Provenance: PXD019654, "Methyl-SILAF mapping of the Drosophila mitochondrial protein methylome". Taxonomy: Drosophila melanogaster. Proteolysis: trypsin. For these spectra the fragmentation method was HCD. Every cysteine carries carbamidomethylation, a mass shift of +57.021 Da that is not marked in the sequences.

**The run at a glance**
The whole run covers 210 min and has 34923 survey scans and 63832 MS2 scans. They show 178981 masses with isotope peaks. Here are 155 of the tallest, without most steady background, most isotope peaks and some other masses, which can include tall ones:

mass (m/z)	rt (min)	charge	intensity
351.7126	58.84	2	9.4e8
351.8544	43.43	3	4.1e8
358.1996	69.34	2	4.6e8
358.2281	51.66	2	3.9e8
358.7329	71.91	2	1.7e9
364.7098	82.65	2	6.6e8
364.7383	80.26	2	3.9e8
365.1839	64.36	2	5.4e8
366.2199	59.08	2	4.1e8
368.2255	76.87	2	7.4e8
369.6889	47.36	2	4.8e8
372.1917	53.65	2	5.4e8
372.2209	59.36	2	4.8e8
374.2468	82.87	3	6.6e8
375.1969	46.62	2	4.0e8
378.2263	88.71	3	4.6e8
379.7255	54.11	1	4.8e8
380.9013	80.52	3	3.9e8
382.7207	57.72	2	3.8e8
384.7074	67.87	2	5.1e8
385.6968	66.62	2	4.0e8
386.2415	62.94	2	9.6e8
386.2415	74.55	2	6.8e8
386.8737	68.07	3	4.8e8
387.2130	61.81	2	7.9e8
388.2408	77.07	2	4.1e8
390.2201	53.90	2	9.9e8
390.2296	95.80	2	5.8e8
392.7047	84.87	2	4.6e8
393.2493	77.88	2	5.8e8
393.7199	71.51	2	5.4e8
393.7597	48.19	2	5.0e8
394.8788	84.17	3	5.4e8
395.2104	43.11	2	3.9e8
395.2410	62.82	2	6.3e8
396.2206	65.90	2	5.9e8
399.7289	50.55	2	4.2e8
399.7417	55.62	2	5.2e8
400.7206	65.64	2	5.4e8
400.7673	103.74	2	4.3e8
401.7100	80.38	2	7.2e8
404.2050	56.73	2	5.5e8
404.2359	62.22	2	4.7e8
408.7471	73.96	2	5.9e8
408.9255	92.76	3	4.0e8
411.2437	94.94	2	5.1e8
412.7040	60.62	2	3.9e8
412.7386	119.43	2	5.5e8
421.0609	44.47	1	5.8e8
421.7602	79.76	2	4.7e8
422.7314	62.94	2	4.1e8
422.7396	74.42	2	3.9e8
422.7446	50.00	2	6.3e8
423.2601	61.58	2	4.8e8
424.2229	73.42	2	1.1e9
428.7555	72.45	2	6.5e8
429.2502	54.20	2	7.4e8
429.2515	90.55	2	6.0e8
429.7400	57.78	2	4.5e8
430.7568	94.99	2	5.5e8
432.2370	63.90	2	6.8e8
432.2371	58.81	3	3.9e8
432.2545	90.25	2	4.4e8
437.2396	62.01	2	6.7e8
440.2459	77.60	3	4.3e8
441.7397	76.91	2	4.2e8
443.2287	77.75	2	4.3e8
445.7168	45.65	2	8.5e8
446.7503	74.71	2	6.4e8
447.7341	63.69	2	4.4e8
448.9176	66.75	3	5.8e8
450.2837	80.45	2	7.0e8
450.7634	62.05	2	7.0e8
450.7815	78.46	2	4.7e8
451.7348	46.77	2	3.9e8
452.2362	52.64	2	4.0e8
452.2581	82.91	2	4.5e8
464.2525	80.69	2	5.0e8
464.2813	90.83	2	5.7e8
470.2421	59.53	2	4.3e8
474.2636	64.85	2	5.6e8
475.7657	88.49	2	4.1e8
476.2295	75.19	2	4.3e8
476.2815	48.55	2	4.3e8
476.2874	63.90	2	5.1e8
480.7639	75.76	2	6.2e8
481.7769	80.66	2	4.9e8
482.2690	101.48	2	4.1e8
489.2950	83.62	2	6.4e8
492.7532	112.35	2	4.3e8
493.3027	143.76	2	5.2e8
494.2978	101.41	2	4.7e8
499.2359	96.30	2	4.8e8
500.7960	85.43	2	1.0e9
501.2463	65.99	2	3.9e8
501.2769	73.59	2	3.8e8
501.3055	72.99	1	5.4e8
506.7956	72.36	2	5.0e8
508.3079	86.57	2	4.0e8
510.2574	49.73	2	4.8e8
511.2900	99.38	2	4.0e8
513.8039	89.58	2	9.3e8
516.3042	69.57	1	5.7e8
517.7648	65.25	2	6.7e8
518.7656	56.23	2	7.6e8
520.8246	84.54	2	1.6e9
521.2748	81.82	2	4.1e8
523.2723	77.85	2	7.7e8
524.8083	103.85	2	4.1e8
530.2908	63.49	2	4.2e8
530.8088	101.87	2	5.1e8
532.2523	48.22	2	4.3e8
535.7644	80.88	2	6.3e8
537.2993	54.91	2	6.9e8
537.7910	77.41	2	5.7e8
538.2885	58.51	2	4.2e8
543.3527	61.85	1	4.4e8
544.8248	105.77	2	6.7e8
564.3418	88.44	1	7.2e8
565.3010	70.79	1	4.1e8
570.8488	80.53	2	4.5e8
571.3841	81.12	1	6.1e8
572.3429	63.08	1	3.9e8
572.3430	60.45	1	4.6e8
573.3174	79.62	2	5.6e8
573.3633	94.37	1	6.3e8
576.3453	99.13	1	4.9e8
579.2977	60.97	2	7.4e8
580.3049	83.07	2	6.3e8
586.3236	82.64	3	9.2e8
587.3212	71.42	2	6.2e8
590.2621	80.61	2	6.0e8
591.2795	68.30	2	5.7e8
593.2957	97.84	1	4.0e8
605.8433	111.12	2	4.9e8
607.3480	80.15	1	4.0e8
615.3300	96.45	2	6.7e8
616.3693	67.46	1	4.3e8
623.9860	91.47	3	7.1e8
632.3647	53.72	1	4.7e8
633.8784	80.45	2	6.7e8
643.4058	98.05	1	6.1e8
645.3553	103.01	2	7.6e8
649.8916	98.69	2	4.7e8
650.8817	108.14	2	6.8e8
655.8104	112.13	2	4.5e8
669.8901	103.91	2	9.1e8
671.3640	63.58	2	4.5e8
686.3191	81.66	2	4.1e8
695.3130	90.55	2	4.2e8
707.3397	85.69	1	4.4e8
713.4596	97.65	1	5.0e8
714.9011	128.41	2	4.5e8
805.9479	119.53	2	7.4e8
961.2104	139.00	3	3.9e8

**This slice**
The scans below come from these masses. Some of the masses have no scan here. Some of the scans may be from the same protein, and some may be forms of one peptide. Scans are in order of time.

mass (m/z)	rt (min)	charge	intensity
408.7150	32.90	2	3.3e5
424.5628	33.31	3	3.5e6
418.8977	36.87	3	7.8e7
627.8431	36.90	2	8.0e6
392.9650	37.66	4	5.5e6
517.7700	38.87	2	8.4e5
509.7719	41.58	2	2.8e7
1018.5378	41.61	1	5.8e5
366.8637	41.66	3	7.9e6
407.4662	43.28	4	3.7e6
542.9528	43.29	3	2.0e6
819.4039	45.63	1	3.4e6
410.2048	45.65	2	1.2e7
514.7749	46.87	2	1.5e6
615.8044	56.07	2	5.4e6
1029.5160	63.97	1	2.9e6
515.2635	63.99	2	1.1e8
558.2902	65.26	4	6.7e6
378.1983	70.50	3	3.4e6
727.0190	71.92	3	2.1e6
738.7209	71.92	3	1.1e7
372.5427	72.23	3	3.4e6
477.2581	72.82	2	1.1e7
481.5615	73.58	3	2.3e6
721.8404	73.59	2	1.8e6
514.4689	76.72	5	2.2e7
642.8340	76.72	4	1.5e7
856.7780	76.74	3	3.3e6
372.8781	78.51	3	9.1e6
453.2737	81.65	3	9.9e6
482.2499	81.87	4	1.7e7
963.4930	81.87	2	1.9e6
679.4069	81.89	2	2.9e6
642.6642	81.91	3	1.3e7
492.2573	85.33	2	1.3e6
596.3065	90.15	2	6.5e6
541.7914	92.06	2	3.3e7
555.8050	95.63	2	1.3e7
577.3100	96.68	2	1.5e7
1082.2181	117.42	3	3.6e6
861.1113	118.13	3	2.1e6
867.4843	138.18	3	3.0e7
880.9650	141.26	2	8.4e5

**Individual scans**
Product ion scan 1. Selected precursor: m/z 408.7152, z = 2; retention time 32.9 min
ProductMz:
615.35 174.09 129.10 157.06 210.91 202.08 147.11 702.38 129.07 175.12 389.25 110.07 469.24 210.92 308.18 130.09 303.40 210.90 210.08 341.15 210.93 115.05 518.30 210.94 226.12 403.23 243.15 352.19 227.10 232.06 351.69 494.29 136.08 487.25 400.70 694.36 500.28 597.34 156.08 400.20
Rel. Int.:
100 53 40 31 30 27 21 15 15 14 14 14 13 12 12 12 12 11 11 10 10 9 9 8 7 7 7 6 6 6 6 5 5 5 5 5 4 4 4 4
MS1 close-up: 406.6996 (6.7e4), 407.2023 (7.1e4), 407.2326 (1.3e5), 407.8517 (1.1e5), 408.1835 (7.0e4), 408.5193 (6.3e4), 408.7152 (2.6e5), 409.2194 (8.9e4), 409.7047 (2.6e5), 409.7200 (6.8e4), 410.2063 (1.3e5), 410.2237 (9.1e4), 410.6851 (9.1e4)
Proposed peptide: NSPENKK
Match probability: 99%
Fragment annotation: 129.10 y1-H2O, 130.09 y1-NH3, 147.11 y1, 174.09 a2, 202.08 b2, 227.10 internal-PE, 243.15 internal-NK, 308.18 y5^2+, 341.15 internal-PEN, 351.69 y6^2+, 389.25 y3, 400.20 p-NH3^2+, 469.24 internal-PENK, 500.28 y4-H2O, 518.30 y4, 597.34 y5-H2O, 615.35 y5, 702.38 y6

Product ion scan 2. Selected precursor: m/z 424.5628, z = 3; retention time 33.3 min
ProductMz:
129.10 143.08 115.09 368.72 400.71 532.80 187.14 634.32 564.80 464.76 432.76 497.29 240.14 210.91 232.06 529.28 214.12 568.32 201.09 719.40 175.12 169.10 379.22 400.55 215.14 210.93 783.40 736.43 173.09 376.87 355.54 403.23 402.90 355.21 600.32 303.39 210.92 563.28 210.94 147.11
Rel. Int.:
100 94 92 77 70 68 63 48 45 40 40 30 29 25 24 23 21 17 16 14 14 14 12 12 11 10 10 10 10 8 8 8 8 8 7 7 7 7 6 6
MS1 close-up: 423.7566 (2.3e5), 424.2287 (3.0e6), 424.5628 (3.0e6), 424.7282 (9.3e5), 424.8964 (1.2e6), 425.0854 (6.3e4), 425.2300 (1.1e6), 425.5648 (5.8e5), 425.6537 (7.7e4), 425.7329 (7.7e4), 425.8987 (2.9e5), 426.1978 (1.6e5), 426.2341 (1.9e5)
Proposed peptide: AAAEKPAGRPM[Oxidation]R isolated at M+1
Match probability: 98%
Fragment annotation: 115.09 a2, 143.08 b2, 175.12 y1, 214.12 b3, 355.21 y3-CH4SO, 368.72 y7-CH4SO^2+, 376.87 y10^3+, 400.55 y11^3+, 400.71 y7^2+, 402.90 p-CH4SO^3+, 403.23 p-CH4SO^3+ isotope, 432.76 y8-CH4SO^2+, 464.76 y8^2+, 497.29 y9-CH4SO^2+, 529.28 y9^2+, 532.80 y10-CH4SO^2+, 564.80 y10^2+, 568.32 y11-CH4SO^2+, 600.32 y11^2+, 736.43 y7-CH4SO, 783.40 y7-NH3

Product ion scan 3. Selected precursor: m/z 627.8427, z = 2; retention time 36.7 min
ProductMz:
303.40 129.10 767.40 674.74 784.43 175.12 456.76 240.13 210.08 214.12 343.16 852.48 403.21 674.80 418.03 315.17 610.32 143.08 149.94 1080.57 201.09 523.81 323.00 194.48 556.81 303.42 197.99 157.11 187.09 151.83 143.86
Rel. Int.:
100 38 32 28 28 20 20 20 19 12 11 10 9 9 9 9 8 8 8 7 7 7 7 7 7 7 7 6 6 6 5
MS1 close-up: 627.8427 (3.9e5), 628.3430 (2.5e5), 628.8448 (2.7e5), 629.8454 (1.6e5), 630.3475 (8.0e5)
Proposed peptide: AAAEKPAGRPMR
Match probability: 99%
Fragment annotation: 143.08 b2, 157.11 y1-H2O, 175.12 y1, 214.12 b3, 315.17 a4, 343.16 b4, 403.21 y3, 456.76 y8^2+, 556.81 y10^2+, 767.40 y7-NH3, 784.43 y7, 852.48 b9, 1080.57 b11

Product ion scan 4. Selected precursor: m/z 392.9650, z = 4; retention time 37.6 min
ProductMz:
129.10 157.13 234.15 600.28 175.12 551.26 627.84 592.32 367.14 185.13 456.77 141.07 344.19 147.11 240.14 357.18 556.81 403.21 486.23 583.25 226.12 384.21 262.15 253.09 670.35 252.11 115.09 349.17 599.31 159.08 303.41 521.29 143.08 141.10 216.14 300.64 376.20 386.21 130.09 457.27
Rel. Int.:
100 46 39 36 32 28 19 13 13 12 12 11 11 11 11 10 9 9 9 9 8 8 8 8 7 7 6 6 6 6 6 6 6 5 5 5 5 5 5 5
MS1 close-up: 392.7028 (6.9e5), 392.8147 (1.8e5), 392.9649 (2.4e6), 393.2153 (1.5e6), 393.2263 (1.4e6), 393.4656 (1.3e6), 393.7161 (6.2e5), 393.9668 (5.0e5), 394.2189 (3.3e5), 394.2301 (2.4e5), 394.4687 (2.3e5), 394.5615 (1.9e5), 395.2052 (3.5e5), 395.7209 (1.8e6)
Relative to scan 3, this peptide measures about 314.16 Da heavier. The peaks in common include scan 3's y1, y3, y8^2+ and y10^2+.
Proposed peptide: ADKAAAEKPAGRPMR
Match probability: 99%
Fragment annotation: 159.08 a2, 175.12 y1, 226.12 internal-PAG, 262.15 y7^3+, 344.19 y6^2+, 384.21 b8-H2O^2+, 386.21 b4, 403.21 y3, 456.77 y8^2+, 521.29 y9^2+, 556.81 y10^2+, 592.32 y11^2+, 599.31 y5-NH3, 627.84 y12^2+, 670.35 y6-NH3

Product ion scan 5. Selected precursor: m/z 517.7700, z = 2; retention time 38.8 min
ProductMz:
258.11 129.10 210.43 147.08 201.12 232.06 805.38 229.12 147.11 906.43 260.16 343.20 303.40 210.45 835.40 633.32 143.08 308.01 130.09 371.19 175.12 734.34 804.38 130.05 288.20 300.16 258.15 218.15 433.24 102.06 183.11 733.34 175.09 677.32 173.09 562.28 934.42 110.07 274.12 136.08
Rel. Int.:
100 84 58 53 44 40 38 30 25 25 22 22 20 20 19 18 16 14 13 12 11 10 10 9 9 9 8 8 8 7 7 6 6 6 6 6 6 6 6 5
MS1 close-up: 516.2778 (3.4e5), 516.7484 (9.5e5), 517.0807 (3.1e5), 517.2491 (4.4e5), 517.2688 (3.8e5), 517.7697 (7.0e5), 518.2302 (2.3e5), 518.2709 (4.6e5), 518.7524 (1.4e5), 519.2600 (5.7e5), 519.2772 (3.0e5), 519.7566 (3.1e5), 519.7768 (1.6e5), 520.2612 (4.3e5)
Proposed peptide: KAW[Oxidation]AESQAK
Match probability: 90%
Fragment annotation: 102.06 immonium E, 129.10 y1-H2O, 130.09 y1-NH3, 147.11 y1, 183.11 b2-NH3, 201.12 y2-NH3, 218.15 y2, 433.24 y4, 562.28 y5, 633.32 y6, 835.40 y7, 906.43 y8

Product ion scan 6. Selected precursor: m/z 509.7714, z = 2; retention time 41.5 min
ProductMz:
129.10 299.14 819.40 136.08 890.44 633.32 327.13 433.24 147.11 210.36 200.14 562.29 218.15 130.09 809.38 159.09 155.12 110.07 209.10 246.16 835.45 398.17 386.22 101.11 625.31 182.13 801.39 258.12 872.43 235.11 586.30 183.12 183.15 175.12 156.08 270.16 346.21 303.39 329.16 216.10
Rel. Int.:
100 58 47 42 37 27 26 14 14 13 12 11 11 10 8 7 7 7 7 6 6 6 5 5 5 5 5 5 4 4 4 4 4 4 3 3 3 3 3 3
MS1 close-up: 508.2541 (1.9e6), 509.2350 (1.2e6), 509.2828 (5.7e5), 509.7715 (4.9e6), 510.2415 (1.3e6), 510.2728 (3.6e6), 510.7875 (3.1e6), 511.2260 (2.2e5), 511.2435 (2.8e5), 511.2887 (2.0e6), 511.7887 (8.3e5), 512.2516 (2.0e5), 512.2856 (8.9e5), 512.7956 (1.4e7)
Relative to scan 5, this peptide measures about 16.00 Da lighter. The peaks in common include scan 5's y1, y2, y4, y5 and y6. Moved by the same mass: scan 5's y7 to 819.40, y8 to 890.44.
Proposed peptide: KAWAESQAK
Match probability: 99%
Fragment annotation: 101.11 a1, 129.10 y1-H2O, 130.09 y1-NH3, 147.11 y1, 159.09 immonium W, 182.13 b2-H2O, 183.12 b2-NH3, 200.14 b2, 216.10 internal-SQ, 218.15 y2, 258.12 internal-AW, 329.16 internal-AWA, 346.21 y3, 386.22 b3, 433.24 y4, 562.29 y5, 586.30 b5, 633.32 y6, 801.39 b7, 819.40 y7, 872.43 b8, 890.44 y8

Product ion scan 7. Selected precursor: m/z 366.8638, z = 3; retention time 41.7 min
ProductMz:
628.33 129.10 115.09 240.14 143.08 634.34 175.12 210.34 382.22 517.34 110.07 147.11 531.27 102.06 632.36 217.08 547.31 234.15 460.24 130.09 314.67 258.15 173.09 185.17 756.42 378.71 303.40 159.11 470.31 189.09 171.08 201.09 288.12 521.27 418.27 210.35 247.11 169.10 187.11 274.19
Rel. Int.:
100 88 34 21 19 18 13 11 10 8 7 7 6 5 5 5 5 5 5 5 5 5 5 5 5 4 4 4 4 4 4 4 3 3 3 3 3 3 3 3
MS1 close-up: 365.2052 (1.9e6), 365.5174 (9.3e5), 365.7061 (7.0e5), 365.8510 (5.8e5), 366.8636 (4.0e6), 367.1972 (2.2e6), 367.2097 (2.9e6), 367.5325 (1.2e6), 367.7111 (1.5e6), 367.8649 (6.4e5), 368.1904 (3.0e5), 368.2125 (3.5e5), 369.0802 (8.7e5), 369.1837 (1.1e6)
Relative to scan 3, the neutral mass is about 156.10 Da lighter. Shared peaks include that scan's b2. Moved by the same mass, divided by the ion's charge: scan 3's y3 to 247.11 (y2 here), y7 to 628.33 (y6 here), y8^2+ to 378.71 (y7^2+ here).
Proposed peptide: AAAEKPAGRPM
Match probability: 99%
Fragment annotation: 102.06 immonium E, 115.09 a2, 143.08 b2, 247.11 y2, 314.67 y6^2+, 378.71 y7^2+, 382.22 internal-PAGR, 460.24 y4, 531.27 y5, 628.33 y6, 756.42 y7

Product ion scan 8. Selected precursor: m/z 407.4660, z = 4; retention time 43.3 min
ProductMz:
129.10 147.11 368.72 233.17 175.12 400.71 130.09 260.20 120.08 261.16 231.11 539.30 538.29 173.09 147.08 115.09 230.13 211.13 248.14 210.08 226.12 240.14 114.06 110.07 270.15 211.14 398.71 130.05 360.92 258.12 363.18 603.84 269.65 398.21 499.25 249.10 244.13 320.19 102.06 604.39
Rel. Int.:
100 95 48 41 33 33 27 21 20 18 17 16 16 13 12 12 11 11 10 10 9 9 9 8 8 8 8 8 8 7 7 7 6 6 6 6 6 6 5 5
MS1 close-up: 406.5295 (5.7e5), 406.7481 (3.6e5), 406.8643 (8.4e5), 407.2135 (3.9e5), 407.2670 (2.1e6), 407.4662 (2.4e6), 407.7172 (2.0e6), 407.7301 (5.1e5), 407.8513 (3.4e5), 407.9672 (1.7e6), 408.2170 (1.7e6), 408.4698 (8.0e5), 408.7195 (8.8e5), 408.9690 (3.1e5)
Proposed peptide: [Acetyl]-ADKAAAEKPAGRPM[Oxidation]R
Match probability: 90%
Fragment annotation: 102.06 immonium E, 114.06 b1, 175.12 y1, 368.72 y7-CH4SO^2+, 400.71 y7^2+, 499.25 b5

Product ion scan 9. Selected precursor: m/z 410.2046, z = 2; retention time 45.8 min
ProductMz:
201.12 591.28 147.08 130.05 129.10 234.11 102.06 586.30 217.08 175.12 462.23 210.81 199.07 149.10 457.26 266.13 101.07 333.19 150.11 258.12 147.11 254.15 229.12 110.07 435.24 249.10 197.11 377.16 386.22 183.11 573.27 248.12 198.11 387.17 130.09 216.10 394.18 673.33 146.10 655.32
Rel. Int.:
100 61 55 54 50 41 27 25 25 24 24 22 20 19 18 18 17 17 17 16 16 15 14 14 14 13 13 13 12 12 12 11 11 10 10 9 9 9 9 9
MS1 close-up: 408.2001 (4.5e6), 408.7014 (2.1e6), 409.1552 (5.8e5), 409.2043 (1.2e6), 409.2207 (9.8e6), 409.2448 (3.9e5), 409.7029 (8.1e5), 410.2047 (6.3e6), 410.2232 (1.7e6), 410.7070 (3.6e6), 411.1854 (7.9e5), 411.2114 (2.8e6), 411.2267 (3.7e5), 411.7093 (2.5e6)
Compared with scan 6, this peptide measures about 199.13 Da lighter. Shared peaks include that scan's b3 and b5. Shifted by that mass: that scan's y3 to 147.08 (y1 here), y4 to 234.11 (y2 here).
Proposed peptide: KAWAESQ
Match probability: 98%
Fragment annotation: 101.07 immonium Q, 102.06 immonium E, 130.05 y1-NH3, 147.08 y1, 183.11 b2-NH3, 216.10 y2-H2O, 217.08 y2-NH3, 234.11 y2, 386.22 b3, 387.17 internal-WAE, 457.26 b4, 586.30 b5, 655.32 b6-H2O, 673.33 b6

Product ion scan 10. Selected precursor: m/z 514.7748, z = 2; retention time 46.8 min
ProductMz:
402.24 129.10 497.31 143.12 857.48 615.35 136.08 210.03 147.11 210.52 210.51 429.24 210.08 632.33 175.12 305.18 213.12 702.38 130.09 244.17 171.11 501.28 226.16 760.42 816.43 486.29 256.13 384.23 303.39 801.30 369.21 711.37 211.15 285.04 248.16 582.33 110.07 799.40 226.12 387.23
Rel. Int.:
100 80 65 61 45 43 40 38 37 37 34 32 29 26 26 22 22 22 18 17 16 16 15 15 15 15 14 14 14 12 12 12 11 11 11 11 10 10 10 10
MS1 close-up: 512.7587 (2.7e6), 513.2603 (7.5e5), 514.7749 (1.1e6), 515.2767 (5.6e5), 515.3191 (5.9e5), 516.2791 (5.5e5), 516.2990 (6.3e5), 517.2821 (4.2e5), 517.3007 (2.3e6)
Compared with scan 1, the neutral mass is about 212.12 Da heavier. Recurring here: scan 1's y1, y5 and y6.
Proposed peptide: [Formyl]-LANSPENKK
Match probability: 85%
Fragment annotation: 129.10 y1-H2O, 130.09 y1-NH3, 147.11 y1, 213.12 b2, 615.35 y5, 702.38 y6, 799.40 y7-NH3, 816.43 y7

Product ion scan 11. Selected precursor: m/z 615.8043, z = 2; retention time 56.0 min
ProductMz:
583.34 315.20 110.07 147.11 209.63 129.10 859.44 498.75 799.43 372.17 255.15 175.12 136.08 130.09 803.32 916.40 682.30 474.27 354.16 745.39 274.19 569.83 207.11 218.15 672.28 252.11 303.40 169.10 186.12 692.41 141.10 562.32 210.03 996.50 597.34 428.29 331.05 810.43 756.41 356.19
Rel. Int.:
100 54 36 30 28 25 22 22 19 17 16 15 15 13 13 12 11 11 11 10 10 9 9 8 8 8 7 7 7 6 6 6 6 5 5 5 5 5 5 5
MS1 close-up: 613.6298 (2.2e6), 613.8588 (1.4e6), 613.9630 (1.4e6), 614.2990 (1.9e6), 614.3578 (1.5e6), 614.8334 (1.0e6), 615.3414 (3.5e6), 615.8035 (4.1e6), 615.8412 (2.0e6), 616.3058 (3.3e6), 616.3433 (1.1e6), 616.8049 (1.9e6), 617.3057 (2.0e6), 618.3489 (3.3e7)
Proposed peptide: AYHNGEMLPAK
Match probability: 99%
Fragment annotation: 110.07 immonium H, 129.10 y1-H2O, 130.09 y1-NH3, 136.08 immonium Y, 141.10 internal-PA-CO, 147.11 y1, 169.10 internal-PA, 207.11 a2, 218.15 y2, 252.11 internal-HN, 315.20 y3, 354.16 b3-H2O, 372.17 b3, 428.29 y4, 498.75 y9^2+, 672.28 b6, 745.39 y7, 803.32 b7, 859.44 y8, 916.40 b8, 996.50 y9

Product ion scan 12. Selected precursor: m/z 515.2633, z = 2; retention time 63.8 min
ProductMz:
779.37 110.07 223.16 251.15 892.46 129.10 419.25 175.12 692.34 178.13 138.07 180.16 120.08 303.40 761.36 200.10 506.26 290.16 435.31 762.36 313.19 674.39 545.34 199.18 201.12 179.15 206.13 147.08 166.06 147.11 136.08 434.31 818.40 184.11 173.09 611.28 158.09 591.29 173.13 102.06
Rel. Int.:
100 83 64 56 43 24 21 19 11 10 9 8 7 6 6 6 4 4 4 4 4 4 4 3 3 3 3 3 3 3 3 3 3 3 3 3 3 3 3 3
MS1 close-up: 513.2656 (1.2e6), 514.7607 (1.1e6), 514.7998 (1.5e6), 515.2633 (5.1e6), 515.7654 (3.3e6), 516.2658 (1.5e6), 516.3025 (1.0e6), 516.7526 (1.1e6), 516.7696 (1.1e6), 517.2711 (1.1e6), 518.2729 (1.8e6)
Proposed peptide: HLSEQLM[Oxidation]R
Match probability: 85%
Fragment annotation: 102.06 immonium E, 110.07 immonium H, 158.09 y1-NH3, 173.13 internal-LS-CO, 175.12 y1, 201.12 internal-LS, 223.16 a2, 251.15 b2, 506.26 p-H2O^2+, 692.34 y5, 761.36 y6-H2O, 762.36 y6-NH3, 779.37 y6, 892.46 y7

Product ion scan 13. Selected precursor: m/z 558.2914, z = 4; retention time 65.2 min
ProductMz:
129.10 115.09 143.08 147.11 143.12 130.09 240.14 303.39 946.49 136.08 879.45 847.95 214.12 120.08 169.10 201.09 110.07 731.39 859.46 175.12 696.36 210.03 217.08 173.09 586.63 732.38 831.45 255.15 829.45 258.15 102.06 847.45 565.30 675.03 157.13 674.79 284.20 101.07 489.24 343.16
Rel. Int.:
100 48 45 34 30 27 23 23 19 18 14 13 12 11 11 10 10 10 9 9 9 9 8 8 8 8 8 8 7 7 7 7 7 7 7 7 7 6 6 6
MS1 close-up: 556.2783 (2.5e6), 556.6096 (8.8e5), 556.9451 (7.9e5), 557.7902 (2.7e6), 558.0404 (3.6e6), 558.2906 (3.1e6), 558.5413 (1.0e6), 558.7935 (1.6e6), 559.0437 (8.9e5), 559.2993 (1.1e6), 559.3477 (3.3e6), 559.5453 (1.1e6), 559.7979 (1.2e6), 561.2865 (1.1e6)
Proposed peptide: AAAEKPAGRPM[Oxidation]RYPYTFSAK isolated at M+2
Match probability: 85%
Fragment annotation: 102.06 immonium E, 115.09 a2, 120.08 immonium F, 129.10 y1-H2O, 130.09 y1-NH3, 136.08 immonium Y, 143.08 b2, 147.11 y1, 214.12 b3, 343.16 b4, 586.63 y15^3+, 847.45 y15-CH4SO^2+, 847.95 y15-CH4SO^2+ isotope, 879.45 y15^2+

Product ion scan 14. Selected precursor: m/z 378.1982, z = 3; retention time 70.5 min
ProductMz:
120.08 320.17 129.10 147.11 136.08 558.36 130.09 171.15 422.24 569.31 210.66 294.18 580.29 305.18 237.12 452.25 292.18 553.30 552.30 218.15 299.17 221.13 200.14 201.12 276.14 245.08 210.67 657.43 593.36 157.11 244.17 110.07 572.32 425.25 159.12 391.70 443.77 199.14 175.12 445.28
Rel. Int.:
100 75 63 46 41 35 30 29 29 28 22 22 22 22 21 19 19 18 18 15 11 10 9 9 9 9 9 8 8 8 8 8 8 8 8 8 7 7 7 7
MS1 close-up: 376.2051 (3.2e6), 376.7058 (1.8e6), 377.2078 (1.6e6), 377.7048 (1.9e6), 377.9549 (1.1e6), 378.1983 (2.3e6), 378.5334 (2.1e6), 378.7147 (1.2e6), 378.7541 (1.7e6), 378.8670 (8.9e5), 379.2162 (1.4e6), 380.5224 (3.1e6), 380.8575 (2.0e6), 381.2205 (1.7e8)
Proposed peptide: RYPYTFSAK
Match probability: 99%
Fragment annotation: 120.08 immonium F, 129.10 y1-H2O, 130.09 y1-NH3, 136.08 immonium Y, 147.11 y1, 200.14 y2-H2O, 201.12 y2-NH3, 218.15 y2, 292.18 a2, 305.18 y3, 320.17 b2, 452.25 y4, 552.30 a4, 553.30 y5, 580.29 b4

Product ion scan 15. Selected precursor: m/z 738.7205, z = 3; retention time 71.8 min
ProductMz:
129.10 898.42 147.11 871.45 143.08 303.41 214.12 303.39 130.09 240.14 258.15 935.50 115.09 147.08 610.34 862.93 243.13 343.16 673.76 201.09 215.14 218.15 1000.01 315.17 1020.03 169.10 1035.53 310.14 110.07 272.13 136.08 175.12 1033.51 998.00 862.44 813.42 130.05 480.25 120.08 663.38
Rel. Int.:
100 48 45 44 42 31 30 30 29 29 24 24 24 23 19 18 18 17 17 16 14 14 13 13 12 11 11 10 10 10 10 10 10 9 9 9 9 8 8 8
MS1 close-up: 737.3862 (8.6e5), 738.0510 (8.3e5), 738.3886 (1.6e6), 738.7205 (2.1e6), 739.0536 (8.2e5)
Proposed peptide: AAAEKPAGRPMRYPYTFSAK isolated at M+2
Match probability: 90%
Fragment annotation: 115.09 a2, 120.08 immonium F, 129.10 y1-H2O, 130.09 y1-NH3, 136.08 immonium Y, 143.08 b2, 147.11 y1, 169.10 internal-PA, 201.09 internal-AE, 214.12 b3, 218.15 y2, 240.14 internal-EK-H2O, 258.15 internal-EK, 272.13 internal-AAE, 315.17 a4, 343.16 b4, 813.42 y7, 862.44 y15-H2O^2+, 862.93 y15-NH3^2+, 871.45 y15^2+, 935.50 y16^2+, 998.00 b18^2+, 1000.01 y17^2+, 1033.51 b19^2+, 1035.53 y18^2+

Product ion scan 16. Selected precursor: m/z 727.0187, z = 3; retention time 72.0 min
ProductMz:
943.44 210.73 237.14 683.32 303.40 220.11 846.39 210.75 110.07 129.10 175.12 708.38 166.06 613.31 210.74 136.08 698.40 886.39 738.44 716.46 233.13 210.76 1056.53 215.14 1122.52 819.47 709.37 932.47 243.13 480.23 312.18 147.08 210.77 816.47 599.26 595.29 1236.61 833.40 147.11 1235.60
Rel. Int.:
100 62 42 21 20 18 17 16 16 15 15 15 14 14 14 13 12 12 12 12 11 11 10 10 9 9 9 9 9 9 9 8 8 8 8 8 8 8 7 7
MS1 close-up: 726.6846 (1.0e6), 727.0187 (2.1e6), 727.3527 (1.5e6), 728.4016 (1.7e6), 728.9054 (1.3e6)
Proposed peptide: VHPSHQCLYIPYGGQEHR isolated at M+1
Match probability: 90%
Fragment annotation: 110.07 immonium H, 136.08 immonium Y, 175.12 y1, 237.14 b2, 312.18 y2, 480.23 b8^2+, 683.32 y6, 846.39 y7, 943.44 y8, 1056.53 y9, 1122.52 b9, 1235.60 b10, 1236.61 b10 isotope

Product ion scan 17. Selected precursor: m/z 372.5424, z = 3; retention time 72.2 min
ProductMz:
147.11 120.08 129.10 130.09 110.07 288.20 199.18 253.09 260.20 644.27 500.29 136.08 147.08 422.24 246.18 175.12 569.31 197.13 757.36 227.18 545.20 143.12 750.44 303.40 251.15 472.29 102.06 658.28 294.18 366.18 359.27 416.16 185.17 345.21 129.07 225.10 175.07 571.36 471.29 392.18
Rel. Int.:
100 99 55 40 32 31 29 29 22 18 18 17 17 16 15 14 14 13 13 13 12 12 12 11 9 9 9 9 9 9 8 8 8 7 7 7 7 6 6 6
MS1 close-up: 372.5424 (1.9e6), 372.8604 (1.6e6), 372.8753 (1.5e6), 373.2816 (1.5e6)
Proposed peptide: IDHYEVLVK
Match probability: 99%
Fragment annotation: 102.06 immonium E, 110.07 immonium H, 129.10 y1-H2O, 130.09 y1-NH3, 136.08 immonium Y, 147.11 y1, 246.18 y2, 359.27 y3, 366.18 b3, 392.18 internal-YEV, 416.16 internal-DHY, 545.20 internal-DHYE, 658.28 b5, 750.44 y6, 757.36 b6

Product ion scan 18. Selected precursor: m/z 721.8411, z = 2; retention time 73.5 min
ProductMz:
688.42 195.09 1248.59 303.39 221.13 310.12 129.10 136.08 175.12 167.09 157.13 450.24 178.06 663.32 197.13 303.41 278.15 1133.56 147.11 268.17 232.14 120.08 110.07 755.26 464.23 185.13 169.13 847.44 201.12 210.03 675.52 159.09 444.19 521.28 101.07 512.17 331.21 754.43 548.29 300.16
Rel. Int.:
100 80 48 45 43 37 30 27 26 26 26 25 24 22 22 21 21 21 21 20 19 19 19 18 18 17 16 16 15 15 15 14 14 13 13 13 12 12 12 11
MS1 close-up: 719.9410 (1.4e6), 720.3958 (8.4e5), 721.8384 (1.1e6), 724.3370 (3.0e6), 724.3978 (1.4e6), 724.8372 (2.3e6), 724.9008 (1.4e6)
Proposed peptide: GHDSDQDPIFVGR
Match probability: 99%
Fragment annotation: 101.07 immonium Q, 110.07 immonium H, 120.08 immonium F, 167.09 a2, 175.12 y1, 195.09 b2, 232.14 y2, 310.12 b3, 331.21 y3, 512.17 b5, 688.42 y6, 755.26 b7, 1133.56 y10, 1248.59 y11

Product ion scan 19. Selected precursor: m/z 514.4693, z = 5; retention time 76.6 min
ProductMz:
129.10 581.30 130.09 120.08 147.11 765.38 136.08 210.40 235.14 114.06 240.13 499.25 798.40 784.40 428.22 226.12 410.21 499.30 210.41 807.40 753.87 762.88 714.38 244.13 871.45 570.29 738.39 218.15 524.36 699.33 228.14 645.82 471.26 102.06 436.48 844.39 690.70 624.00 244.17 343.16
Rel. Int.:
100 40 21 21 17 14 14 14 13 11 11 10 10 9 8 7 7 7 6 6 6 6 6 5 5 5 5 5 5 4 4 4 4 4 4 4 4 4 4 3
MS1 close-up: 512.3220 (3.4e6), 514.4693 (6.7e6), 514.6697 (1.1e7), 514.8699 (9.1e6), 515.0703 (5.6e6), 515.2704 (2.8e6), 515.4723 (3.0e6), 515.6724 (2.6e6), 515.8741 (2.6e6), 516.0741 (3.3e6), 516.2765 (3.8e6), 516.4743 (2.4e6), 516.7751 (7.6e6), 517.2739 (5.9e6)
Compared with scan 8, the neutral mass is about 941.48 Da heavier. The peaks in common include that scan's b1 and b5. Moved by the same mass, divided by the ion's charge: scan 8's y7^2+ to 871.45 (y15^2+ here).
Proposed peptide: [Acetyl]-ADKAAAEKPAGRPMRYPYTFSAK
Match probability: 90%
Fragment annotation: 102.06 immonium E, 114.06 b1, 120.08 immonium F, 129.10 y1-H2O, 130.09 y1-NH3, 136.08 immonium Y, 147.11 y1, 218.15 y2, 226.12 internal-PAG, 244.13 internal-DK, 343.16 internal-AAAE, 410.21 b4-H2O, 428.22 b4, 471.26 a5, 499.25 b5, 570.29 b6, 581.30 y15^3+, 624.00 y16^3+, 690.70 y18^3+, 699.33 b7, 714.38 y19^3+, 784.40 b21^3+, 871.45 y15^2+

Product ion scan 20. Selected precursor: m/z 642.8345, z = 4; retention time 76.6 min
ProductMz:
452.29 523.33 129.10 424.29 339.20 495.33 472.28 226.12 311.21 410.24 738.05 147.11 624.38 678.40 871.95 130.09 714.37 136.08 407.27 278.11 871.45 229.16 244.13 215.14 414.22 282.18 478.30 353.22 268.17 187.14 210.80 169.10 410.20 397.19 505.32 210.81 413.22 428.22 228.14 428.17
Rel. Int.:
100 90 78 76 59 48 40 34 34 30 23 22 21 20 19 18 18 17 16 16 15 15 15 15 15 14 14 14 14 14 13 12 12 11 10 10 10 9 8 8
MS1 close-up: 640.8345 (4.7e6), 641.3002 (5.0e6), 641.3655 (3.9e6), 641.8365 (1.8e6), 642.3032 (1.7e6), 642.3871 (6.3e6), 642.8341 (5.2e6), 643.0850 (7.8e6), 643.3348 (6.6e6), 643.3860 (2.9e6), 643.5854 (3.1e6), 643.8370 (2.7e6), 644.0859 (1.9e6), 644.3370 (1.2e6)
The same neutral mass as scan 19, in a different charge state and at about the same time. Recurring here: scan 19's b4, y1, y15^2+ and y19^3+.
Proposed peptide: [Acetyl]-ADKAAAEKPAGRPMRYPYTFSAK
Match probability: 60%
Fragment annotation: 129.10 y1-H2O, 130.09 y1-NH3, 136.08 immonium Y, 147.11 y1, 410.20 b4-H2O, 414.22 b8^2+, 428.22 b4, 714.37 y19^3+, 738.05 y20^3+, 871.45 y15^2+, 871.95 y15^2+ isotope

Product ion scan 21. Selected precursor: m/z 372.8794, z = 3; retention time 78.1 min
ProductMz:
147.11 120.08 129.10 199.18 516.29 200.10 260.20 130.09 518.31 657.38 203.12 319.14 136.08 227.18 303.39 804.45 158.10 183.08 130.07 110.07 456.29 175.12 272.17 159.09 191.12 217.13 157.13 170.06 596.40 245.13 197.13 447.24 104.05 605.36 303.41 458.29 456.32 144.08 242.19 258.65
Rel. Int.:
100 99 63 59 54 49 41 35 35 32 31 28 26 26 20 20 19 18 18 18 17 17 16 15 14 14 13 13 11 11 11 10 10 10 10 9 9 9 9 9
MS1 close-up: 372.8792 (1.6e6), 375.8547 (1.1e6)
Proposed peptide: IAQFPIKHY
Match probability: 65%
Fragment annotation: 110.07 immonium H, 120.08 immonium F, 136.08 immonium Y, 157.13 a2, 319.14 y2, 447.24 y3, 657.38 y5, 804.45 y6

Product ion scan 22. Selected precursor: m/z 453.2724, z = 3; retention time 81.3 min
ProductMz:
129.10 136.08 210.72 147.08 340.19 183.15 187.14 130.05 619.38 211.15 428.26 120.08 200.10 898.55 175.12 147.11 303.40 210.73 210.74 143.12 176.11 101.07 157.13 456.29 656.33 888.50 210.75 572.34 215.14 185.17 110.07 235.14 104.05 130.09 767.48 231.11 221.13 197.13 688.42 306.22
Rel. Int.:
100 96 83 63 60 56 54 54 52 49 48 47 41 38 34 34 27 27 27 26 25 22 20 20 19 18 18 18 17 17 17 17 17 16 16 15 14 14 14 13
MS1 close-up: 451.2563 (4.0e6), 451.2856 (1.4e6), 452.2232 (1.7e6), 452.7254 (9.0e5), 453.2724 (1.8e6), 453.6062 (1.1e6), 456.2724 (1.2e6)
Proposed peptide: IAQFPIKHYIK
Match probability: 90%
Fragment annotation: 101.07 immonium Q, 110.07 immonium H, 120.08 immonium F, 129.10 y1-H2O, 130.09 y1-NH3, 136.08 immonium Y, 147.11 y1, 157.13 a2, 688.42 y5, 898.55 y7

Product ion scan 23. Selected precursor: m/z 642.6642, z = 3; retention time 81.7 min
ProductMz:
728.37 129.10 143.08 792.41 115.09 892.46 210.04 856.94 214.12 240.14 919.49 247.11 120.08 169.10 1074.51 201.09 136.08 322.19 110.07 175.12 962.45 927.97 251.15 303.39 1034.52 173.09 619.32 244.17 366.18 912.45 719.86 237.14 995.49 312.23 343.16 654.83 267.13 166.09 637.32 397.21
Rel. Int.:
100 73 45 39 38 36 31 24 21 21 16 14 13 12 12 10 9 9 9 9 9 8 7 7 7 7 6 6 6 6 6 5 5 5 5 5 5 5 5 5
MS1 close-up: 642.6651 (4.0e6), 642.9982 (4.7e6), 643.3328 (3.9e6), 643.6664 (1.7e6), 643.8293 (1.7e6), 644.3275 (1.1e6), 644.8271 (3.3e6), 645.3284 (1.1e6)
Compared with scan 3, this peptide measures about 671.30 Da heavier. Shared peaks include scan 3's b2, b3 and b4. Shifted by that mass, divided by the ion's charge: that scan's y3 to 1074.51 (y8 here), y8^2+ to 792.41 (y13^2+ here), y10^2+ to 892.46 (y15^2+ here).
Proposed peptide: AAAEKPAGRPMRYPYTF
Match probability: 99%
Fragment annotation: 115.09 a2, 120.08 immonium F, 136.08 immonium Y, 143.08 b2, 166.09 y1, 169.10 internal-PA, 173.09 internal-AE-CO, 201.09 internal-AE, 214.12 b3, 267.13 y2, 343.16 b4, 719.86 y12-NH3^2+, 728.37 y12^2+, 792.41 y13^2+, 856.94 y14^2+, 892.46 y15^2+, 927.97 y16^2+, 1074.51 y8

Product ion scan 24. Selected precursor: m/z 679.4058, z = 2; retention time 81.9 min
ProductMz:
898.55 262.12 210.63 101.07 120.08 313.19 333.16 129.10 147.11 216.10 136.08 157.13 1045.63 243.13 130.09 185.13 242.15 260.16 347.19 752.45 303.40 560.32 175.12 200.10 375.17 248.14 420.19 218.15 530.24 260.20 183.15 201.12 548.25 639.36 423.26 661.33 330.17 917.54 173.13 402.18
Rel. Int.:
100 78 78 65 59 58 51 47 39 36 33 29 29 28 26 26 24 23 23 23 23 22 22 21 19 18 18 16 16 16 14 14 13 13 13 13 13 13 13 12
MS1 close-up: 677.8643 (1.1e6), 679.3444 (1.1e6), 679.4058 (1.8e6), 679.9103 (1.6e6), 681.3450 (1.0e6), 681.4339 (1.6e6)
Proposed peptide: IAQFPIKHYIK
Match probability: 99%
Fragment annotation: 101.07 immonium Q, 120.08 immonium F, 129.10 y1-H2O, 130.09 y1-NH3, 136.08 immonium Y, 147.11 y1, 157.13 a2, 185.13 b2, 260.20 y2, 313.19 b3, 423.26 y3, 560.32 y4, 639.36 internal-PIKHY, 752.45 internal-PIKHYI, 898.55 y7, 917.54 b8-H2O, 1045.63 y8

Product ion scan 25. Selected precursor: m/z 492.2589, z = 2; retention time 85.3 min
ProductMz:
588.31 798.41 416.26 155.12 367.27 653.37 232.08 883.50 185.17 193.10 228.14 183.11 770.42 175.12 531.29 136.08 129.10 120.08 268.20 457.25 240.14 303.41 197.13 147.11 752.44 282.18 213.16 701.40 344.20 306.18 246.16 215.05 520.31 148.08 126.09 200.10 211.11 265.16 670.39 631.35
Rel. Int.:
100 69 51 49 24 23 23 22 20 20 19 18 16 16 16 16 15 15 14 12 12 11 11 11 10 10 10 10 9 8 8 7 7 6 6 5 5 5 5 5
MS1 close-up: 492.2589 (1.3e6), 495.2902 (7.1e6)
Proposed peptide: ACVPVFYK
Match probability: 80%
Fragment annotation: 120.08 immonium F, 129.10 y1-H2O, 136.08 immonium Y, 147.11 y1, 232.08 b2, 457.25 y3, 653.37 y5, 752.44 y6

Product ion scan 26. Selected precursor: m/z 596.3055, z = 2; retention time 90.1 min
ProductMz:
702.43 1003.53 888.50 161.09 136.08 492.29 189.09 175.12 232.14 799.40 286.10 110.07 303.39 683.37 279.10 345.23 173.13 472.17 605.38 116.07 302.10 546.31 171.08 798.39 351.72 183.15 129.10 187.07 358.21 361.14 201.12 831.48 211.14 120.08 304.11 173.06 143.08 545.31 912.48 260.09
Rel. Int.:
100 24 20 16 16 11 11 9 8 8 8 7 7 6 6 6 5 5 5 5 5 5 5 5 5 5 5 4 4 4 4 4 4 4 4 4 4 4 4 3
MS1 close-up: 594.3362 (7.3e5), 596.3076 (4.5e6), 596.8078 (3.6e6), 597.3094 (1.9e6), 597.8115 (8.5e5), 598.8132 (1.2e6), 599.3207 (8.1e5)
Proposed peptide: TSDGEPLFIGR
Match probability: 99%
Fragment annotation: 120.08 immonium F, 161.09 a2, 171.08 b2-H2O, 173.06 internal-DG, 175.12 y1, 183.15 internal-PL-CO, 187.07 internal-GE, 189.09 b2, 211.14 internal-PL, 232.14 y2, 260.09 internal-SDG, 286.10 b3-H2O, 302.10 internal-DGE, 304.11 b3, 345.23 y3, 351.72 y6^2+, 358.21 internal-PLF, 361.14 b4, 472.17 b5-H2O, 492.29 y4, 605.38 y5, 702.43 y6, 831.48 y7, 888.50 y8, 1003.53 y9

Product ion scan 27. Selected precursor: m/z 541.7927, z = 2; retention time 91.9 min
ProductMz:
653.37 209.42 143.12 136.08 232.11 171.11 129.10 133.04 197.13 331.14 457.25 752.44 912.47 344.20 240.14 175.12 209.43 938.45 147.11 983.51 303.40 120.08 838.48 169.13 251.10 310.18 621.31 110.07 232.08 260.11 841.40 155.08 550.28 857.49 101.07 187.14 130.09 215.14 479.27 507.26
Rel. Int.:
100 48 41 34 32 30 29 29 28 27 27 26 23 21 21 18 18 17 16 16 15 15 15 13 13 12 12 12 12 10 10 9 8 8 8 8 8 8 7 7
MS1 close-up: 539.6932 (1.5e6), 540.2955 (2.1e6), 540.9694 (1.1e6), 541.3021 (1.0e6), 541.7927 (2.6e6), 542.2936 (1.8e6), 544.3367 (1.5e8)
Proposed peptide: VACVPVFYK
Match probability: 99%
Fragment annotation: 120.08 immonium F, 129.10 y1-H2O, 130.09 y1-NH3, 133.04 immonium C(cam), 136.08 immonium Y, 143.12 a2, 147.11 y1, 169.13 internal-VP-CO, 171.11 b2, 197.13 internal-VP, 232.08 internal-AC, 232.11 internal-CV-CO, 260.11 internal-CV, 310.18 y2, 331.14 b3, 344.20 internal-PVF, 457.25 y3, 507.26 internal-PVFY, 653.37 y5, 752.44 y6, 912.47 y7, 983.51 y8

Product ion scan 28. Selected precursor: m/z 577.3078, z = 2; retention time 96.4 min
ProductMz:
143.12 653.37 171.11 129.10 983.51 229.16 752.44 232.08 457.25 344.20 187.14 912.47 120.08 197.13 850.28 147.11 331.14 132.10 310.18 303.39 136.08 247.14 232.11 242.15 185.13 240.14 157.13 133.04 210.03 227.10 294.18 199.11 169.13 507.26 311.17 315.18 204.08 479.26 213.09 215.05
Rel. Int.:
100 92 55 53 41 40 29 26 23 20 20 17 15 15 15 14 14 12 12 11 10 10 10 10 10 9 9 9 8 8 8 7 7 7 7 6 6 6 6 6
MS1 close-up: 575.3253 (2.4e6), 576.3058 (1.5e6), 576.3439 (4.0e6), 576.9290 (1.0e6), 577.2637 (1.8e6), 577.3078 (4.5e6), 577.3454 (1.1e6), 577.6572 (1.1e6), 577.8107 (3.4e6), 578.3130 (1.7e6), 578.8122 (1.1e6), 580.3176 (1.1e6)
Compared with scan 27, this peptide measures about 71.03 Da heavier. The peaks in common include that scan's y1, y2, y3, y5, y6, y7 and y8. Moved by the same mass: scan 27's b2 to 242.15 (b3 here).
Proposed peptide: AVACVPVFYK
Match probability: 99%
Fragment annotation: 120.08 immonium F, 129.10 y1-H2O, 133.04 immonium C(cam), 136.08 immonium Y, 143.12 a2, 147.11 y1, 169.13 internal-VP-CO, 171.11 b2, 197.13 internal-VP, 204.08 internal-AC-CO, 232.08 internal-AC, 242.15 b3, 247.14 internal-VF, 310.18 y2, 331.14 internal-VAC, 344.20 internal-PVF, 457.25 y3, 507.26 internal-PVFY, 653.37 y5, 752.44 y6, 912.47 y7, 983.51 y8

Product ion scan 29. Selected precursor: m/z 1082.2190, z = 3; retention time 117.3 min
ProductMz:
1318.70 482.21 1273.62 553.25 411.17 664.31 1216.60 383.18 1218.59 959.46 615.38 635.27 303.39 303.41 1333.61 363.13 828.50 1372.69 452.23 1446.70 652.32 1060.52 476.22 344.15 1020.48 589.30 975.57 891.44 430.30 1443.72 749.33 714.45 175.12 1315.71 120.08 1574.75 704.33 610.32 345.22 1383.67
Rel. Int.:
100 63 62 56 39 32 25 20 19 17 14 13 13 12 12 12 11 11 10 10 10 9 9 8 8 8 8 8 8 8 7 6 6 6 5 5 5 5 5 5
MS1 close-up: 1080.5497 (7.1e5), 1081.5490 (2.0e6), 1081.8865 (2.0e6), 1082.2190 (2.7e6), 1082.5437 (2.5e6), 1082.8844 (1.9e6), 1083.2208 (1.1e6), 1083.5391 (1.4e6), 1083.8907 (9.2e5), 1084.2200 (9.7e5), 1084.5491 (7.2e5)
Proposed peptide: unidentified

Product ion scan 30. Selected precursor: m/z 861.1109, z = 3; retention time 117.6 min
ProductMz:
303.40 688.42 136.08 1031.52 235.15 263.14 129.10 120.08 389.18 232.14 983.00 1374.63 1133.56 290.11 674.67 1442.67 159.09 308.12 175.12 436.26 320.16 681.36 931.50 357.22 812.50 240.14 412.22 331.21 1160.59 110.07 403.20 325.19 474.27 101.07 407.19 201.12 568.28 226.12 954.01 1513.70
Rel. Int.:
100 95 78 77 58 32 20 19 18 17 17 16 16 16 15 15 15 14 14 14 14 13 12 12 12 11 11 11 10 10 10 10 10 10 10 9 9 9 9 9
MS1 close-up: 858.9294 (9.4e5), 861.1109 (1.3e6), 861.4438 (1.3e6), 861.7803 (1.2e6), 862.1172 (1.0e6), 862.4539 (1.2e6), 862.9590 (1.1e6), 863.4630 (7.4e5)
Compared with scan 18, the neutral mass is about 1138.64 Da heavier. Shared peaks include that scan's y1, y2, y3, y6 and y10.
Proposed peptide: VYGSLPPGAILAGHDSDQDPIFVGR
Match probability: 99%
Fragment annotation: 101.07 immonium Q, 110.07 immonium H, 120.08 immonium F, 136.08 immonium Y, 175.12 y1, 201.12 internal-SL, 226.12 internal-PGA, 232.14 y2, 235.15 a2, 263.14 b2, 290.11 internal-YGS-H2O, 308.12 internal-YGS, 320.16 b3, 331.21 y3, 389.18 b4-H2O, 407.19 b4, 436.26 internal-PPGAI, 688.42 y6, 931.50 y8, 983.00 y19^2+, 1031.52 y20^2+, 1133.56 y10, 1442.67 y13, 1513.70 y14

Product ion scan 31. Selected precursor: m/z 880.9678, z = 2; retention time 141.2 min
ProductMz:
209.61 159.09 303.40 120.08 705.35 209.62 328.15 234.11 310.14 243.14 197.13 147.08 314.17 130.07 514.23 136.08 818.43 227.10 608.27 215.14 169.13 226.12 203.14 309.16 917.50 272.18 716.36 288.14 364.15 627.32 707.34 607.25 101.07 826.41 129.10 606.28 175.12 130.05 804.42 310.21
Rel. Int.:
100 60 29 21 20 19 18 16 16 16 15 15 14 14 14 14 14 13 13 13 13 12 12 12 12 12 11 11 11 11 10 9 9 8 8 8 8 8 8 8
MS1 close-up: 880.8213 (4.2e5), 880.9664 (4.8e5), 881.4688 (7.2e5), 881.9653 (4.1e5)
Proposed peptide: LEAYEVLVQPETWIA
Match probability: 90%
Fragment annotation: 101.07 immonium Q, 136.08 immonium Y, 159.09 immonium W, 203.14 y2, 215.14 a2, 243.14 b2, 310.14 internal-PET-H2O, 314.17 b3, 328.15 internal-PET, 364.15 internal-EAY, 514.23 internal-PETW, 606.28 b5, 627.32 internal-PETWI, 705.35 b6, 716.36 y6, 818.43 b7, 826.41 y7-H2O, 917.50 b8

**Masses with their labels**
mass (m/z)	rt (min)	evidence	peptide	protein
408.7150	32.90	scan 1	NSPENKK	roh
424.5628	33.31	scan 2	AAAEKPAGRPM[Oxidation]R isolated at M+1	roh
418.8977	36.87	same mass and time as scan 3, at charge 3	AAAEKPAGRPMR	roh
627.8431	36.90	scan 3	AAAEKPAGRPMR	roh
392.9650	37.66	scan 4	ADKAAAEKPAGRPMR	roh
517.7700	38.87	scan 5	KAW[Oxidation]AESQAK	roh
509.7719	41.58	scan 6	KAWAESQAK	roh
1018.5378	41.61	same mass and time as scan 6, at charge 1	KAWAESQAK	roh
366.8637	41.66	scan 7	AAAEKPAGRPM	roh
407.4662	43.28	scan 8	[Acetyl]-ADKAAAEKPAGRPM[Oxidation]R	roh
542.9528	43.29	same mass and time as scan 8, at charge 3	[Acetyl]-ADKAAAEKPAGRPM[Oxidation]R	roh
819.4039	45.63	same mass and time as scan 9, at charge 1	KAWAESQ	roh
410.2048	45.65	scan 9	KAWAESQ	roh
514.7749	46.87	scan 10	[Formyl]-LANSPENKK	roh
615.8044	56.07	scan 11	AYHNGEMLPAK	RE03883p (Q7JZZ3)
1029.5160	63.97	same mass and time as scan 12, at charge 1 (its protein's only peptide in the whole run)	HLSEQLM[Oxidation]R	Tex9 (rests on one peptide)
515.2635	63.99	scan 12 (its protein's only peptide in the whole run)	HLSEQLM[Oxidation]R	Tex9 (rests on one peptide)
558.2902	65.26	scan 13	AAAEKPAGRPM[Oxidation]RYPYTFSAK isolated at M+2	roh
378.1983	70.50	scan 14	RYPYTFSAK	roh
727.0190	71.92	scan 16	VHPSHQCLYIPYGGQEHR isolated at M+1	RE03883p (Q7JZZ3)
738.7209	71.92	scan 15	AAAEKPAGRPMRYPYTFSAK isolated at M+2	roh
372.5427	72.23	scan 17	IDHYEVLVK	RE03883p (Q7JZZ3)
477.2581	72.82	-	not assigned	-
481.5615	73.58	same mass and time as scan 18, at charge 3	GHDSDQDPIFVGR	RE03883p (Q7JZZ3)
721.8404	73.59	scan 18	GHDSDQDPIFVGR	RE03883p (Q7JZZ3)
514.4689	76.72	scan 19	[Acetyl]-ADKAAAEKPAGRPMRYPYTFSAK	roh
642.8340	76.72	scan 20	[Acetyl]-ADKAAAEKPAGRPMRYPYTFSAK (uncertain)	roh, if the peptide is right
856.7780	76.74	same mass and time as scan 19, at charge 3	[Acetyl]-ADKAAAEKPAGRPMRYPYTFSAK	roh
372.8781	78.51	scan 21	IAQFPIKHY (uncertain)	roh, if the peptide is right
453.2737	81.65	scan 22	IAQFPIKHYIK	roh
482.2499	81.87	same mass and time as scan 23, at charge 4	AAAEKPAGRPMRYPYTF	roh
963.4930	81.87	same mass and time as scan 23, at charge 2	AAAEKPAGRPMRYPYTF	roh
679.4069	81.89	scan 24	IAQFPIKHYIK	roh
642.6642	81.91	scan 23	AAAEKPAGRPMRYPYTF	roh
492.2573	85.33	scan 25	ACVPVFYK (uncertain)	roh, if the peptide is right
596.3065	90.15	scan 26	TSDGEPLFIGR	RE03883p (Q7JZZ3)
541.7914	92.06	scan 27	VACVPVFYK	roh
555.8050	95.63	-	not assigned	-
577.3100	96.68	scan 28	AVACVPVFYK	roh
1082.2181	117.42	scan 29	not assigned	-
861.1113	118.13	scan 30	VYGSLPPGAILAGHDSDQDPIFVGR	RE03883p (Q7JZZ3)
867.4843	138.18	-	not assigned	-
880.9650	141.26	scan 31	LEAYEVLVQPETWIA	RE03883p (Q7JZZ3)

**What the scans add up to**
- Scans 1, 2, 3, 4, 5, 6, 7, 8, 9, 10, 13, 14, 15, 19, 22, 23, 24, 27 and 28: 14 peptides of Reduction of Rh1, isoform A (roh, Q0E8X7). These scans cover residues 2-35, 47-56 and 60-76 of its 82 residues. Scans 20, 21 and 25 may belong here too.
- Scans 11, 16, 17, 18, 26, 30 and 31: 7 peptides of RE03883p (Dmel\CG13321, Q7JZZ3). These scans cover residues 11-46, 118-150, 237-247 and 277-285 of its 286 residues.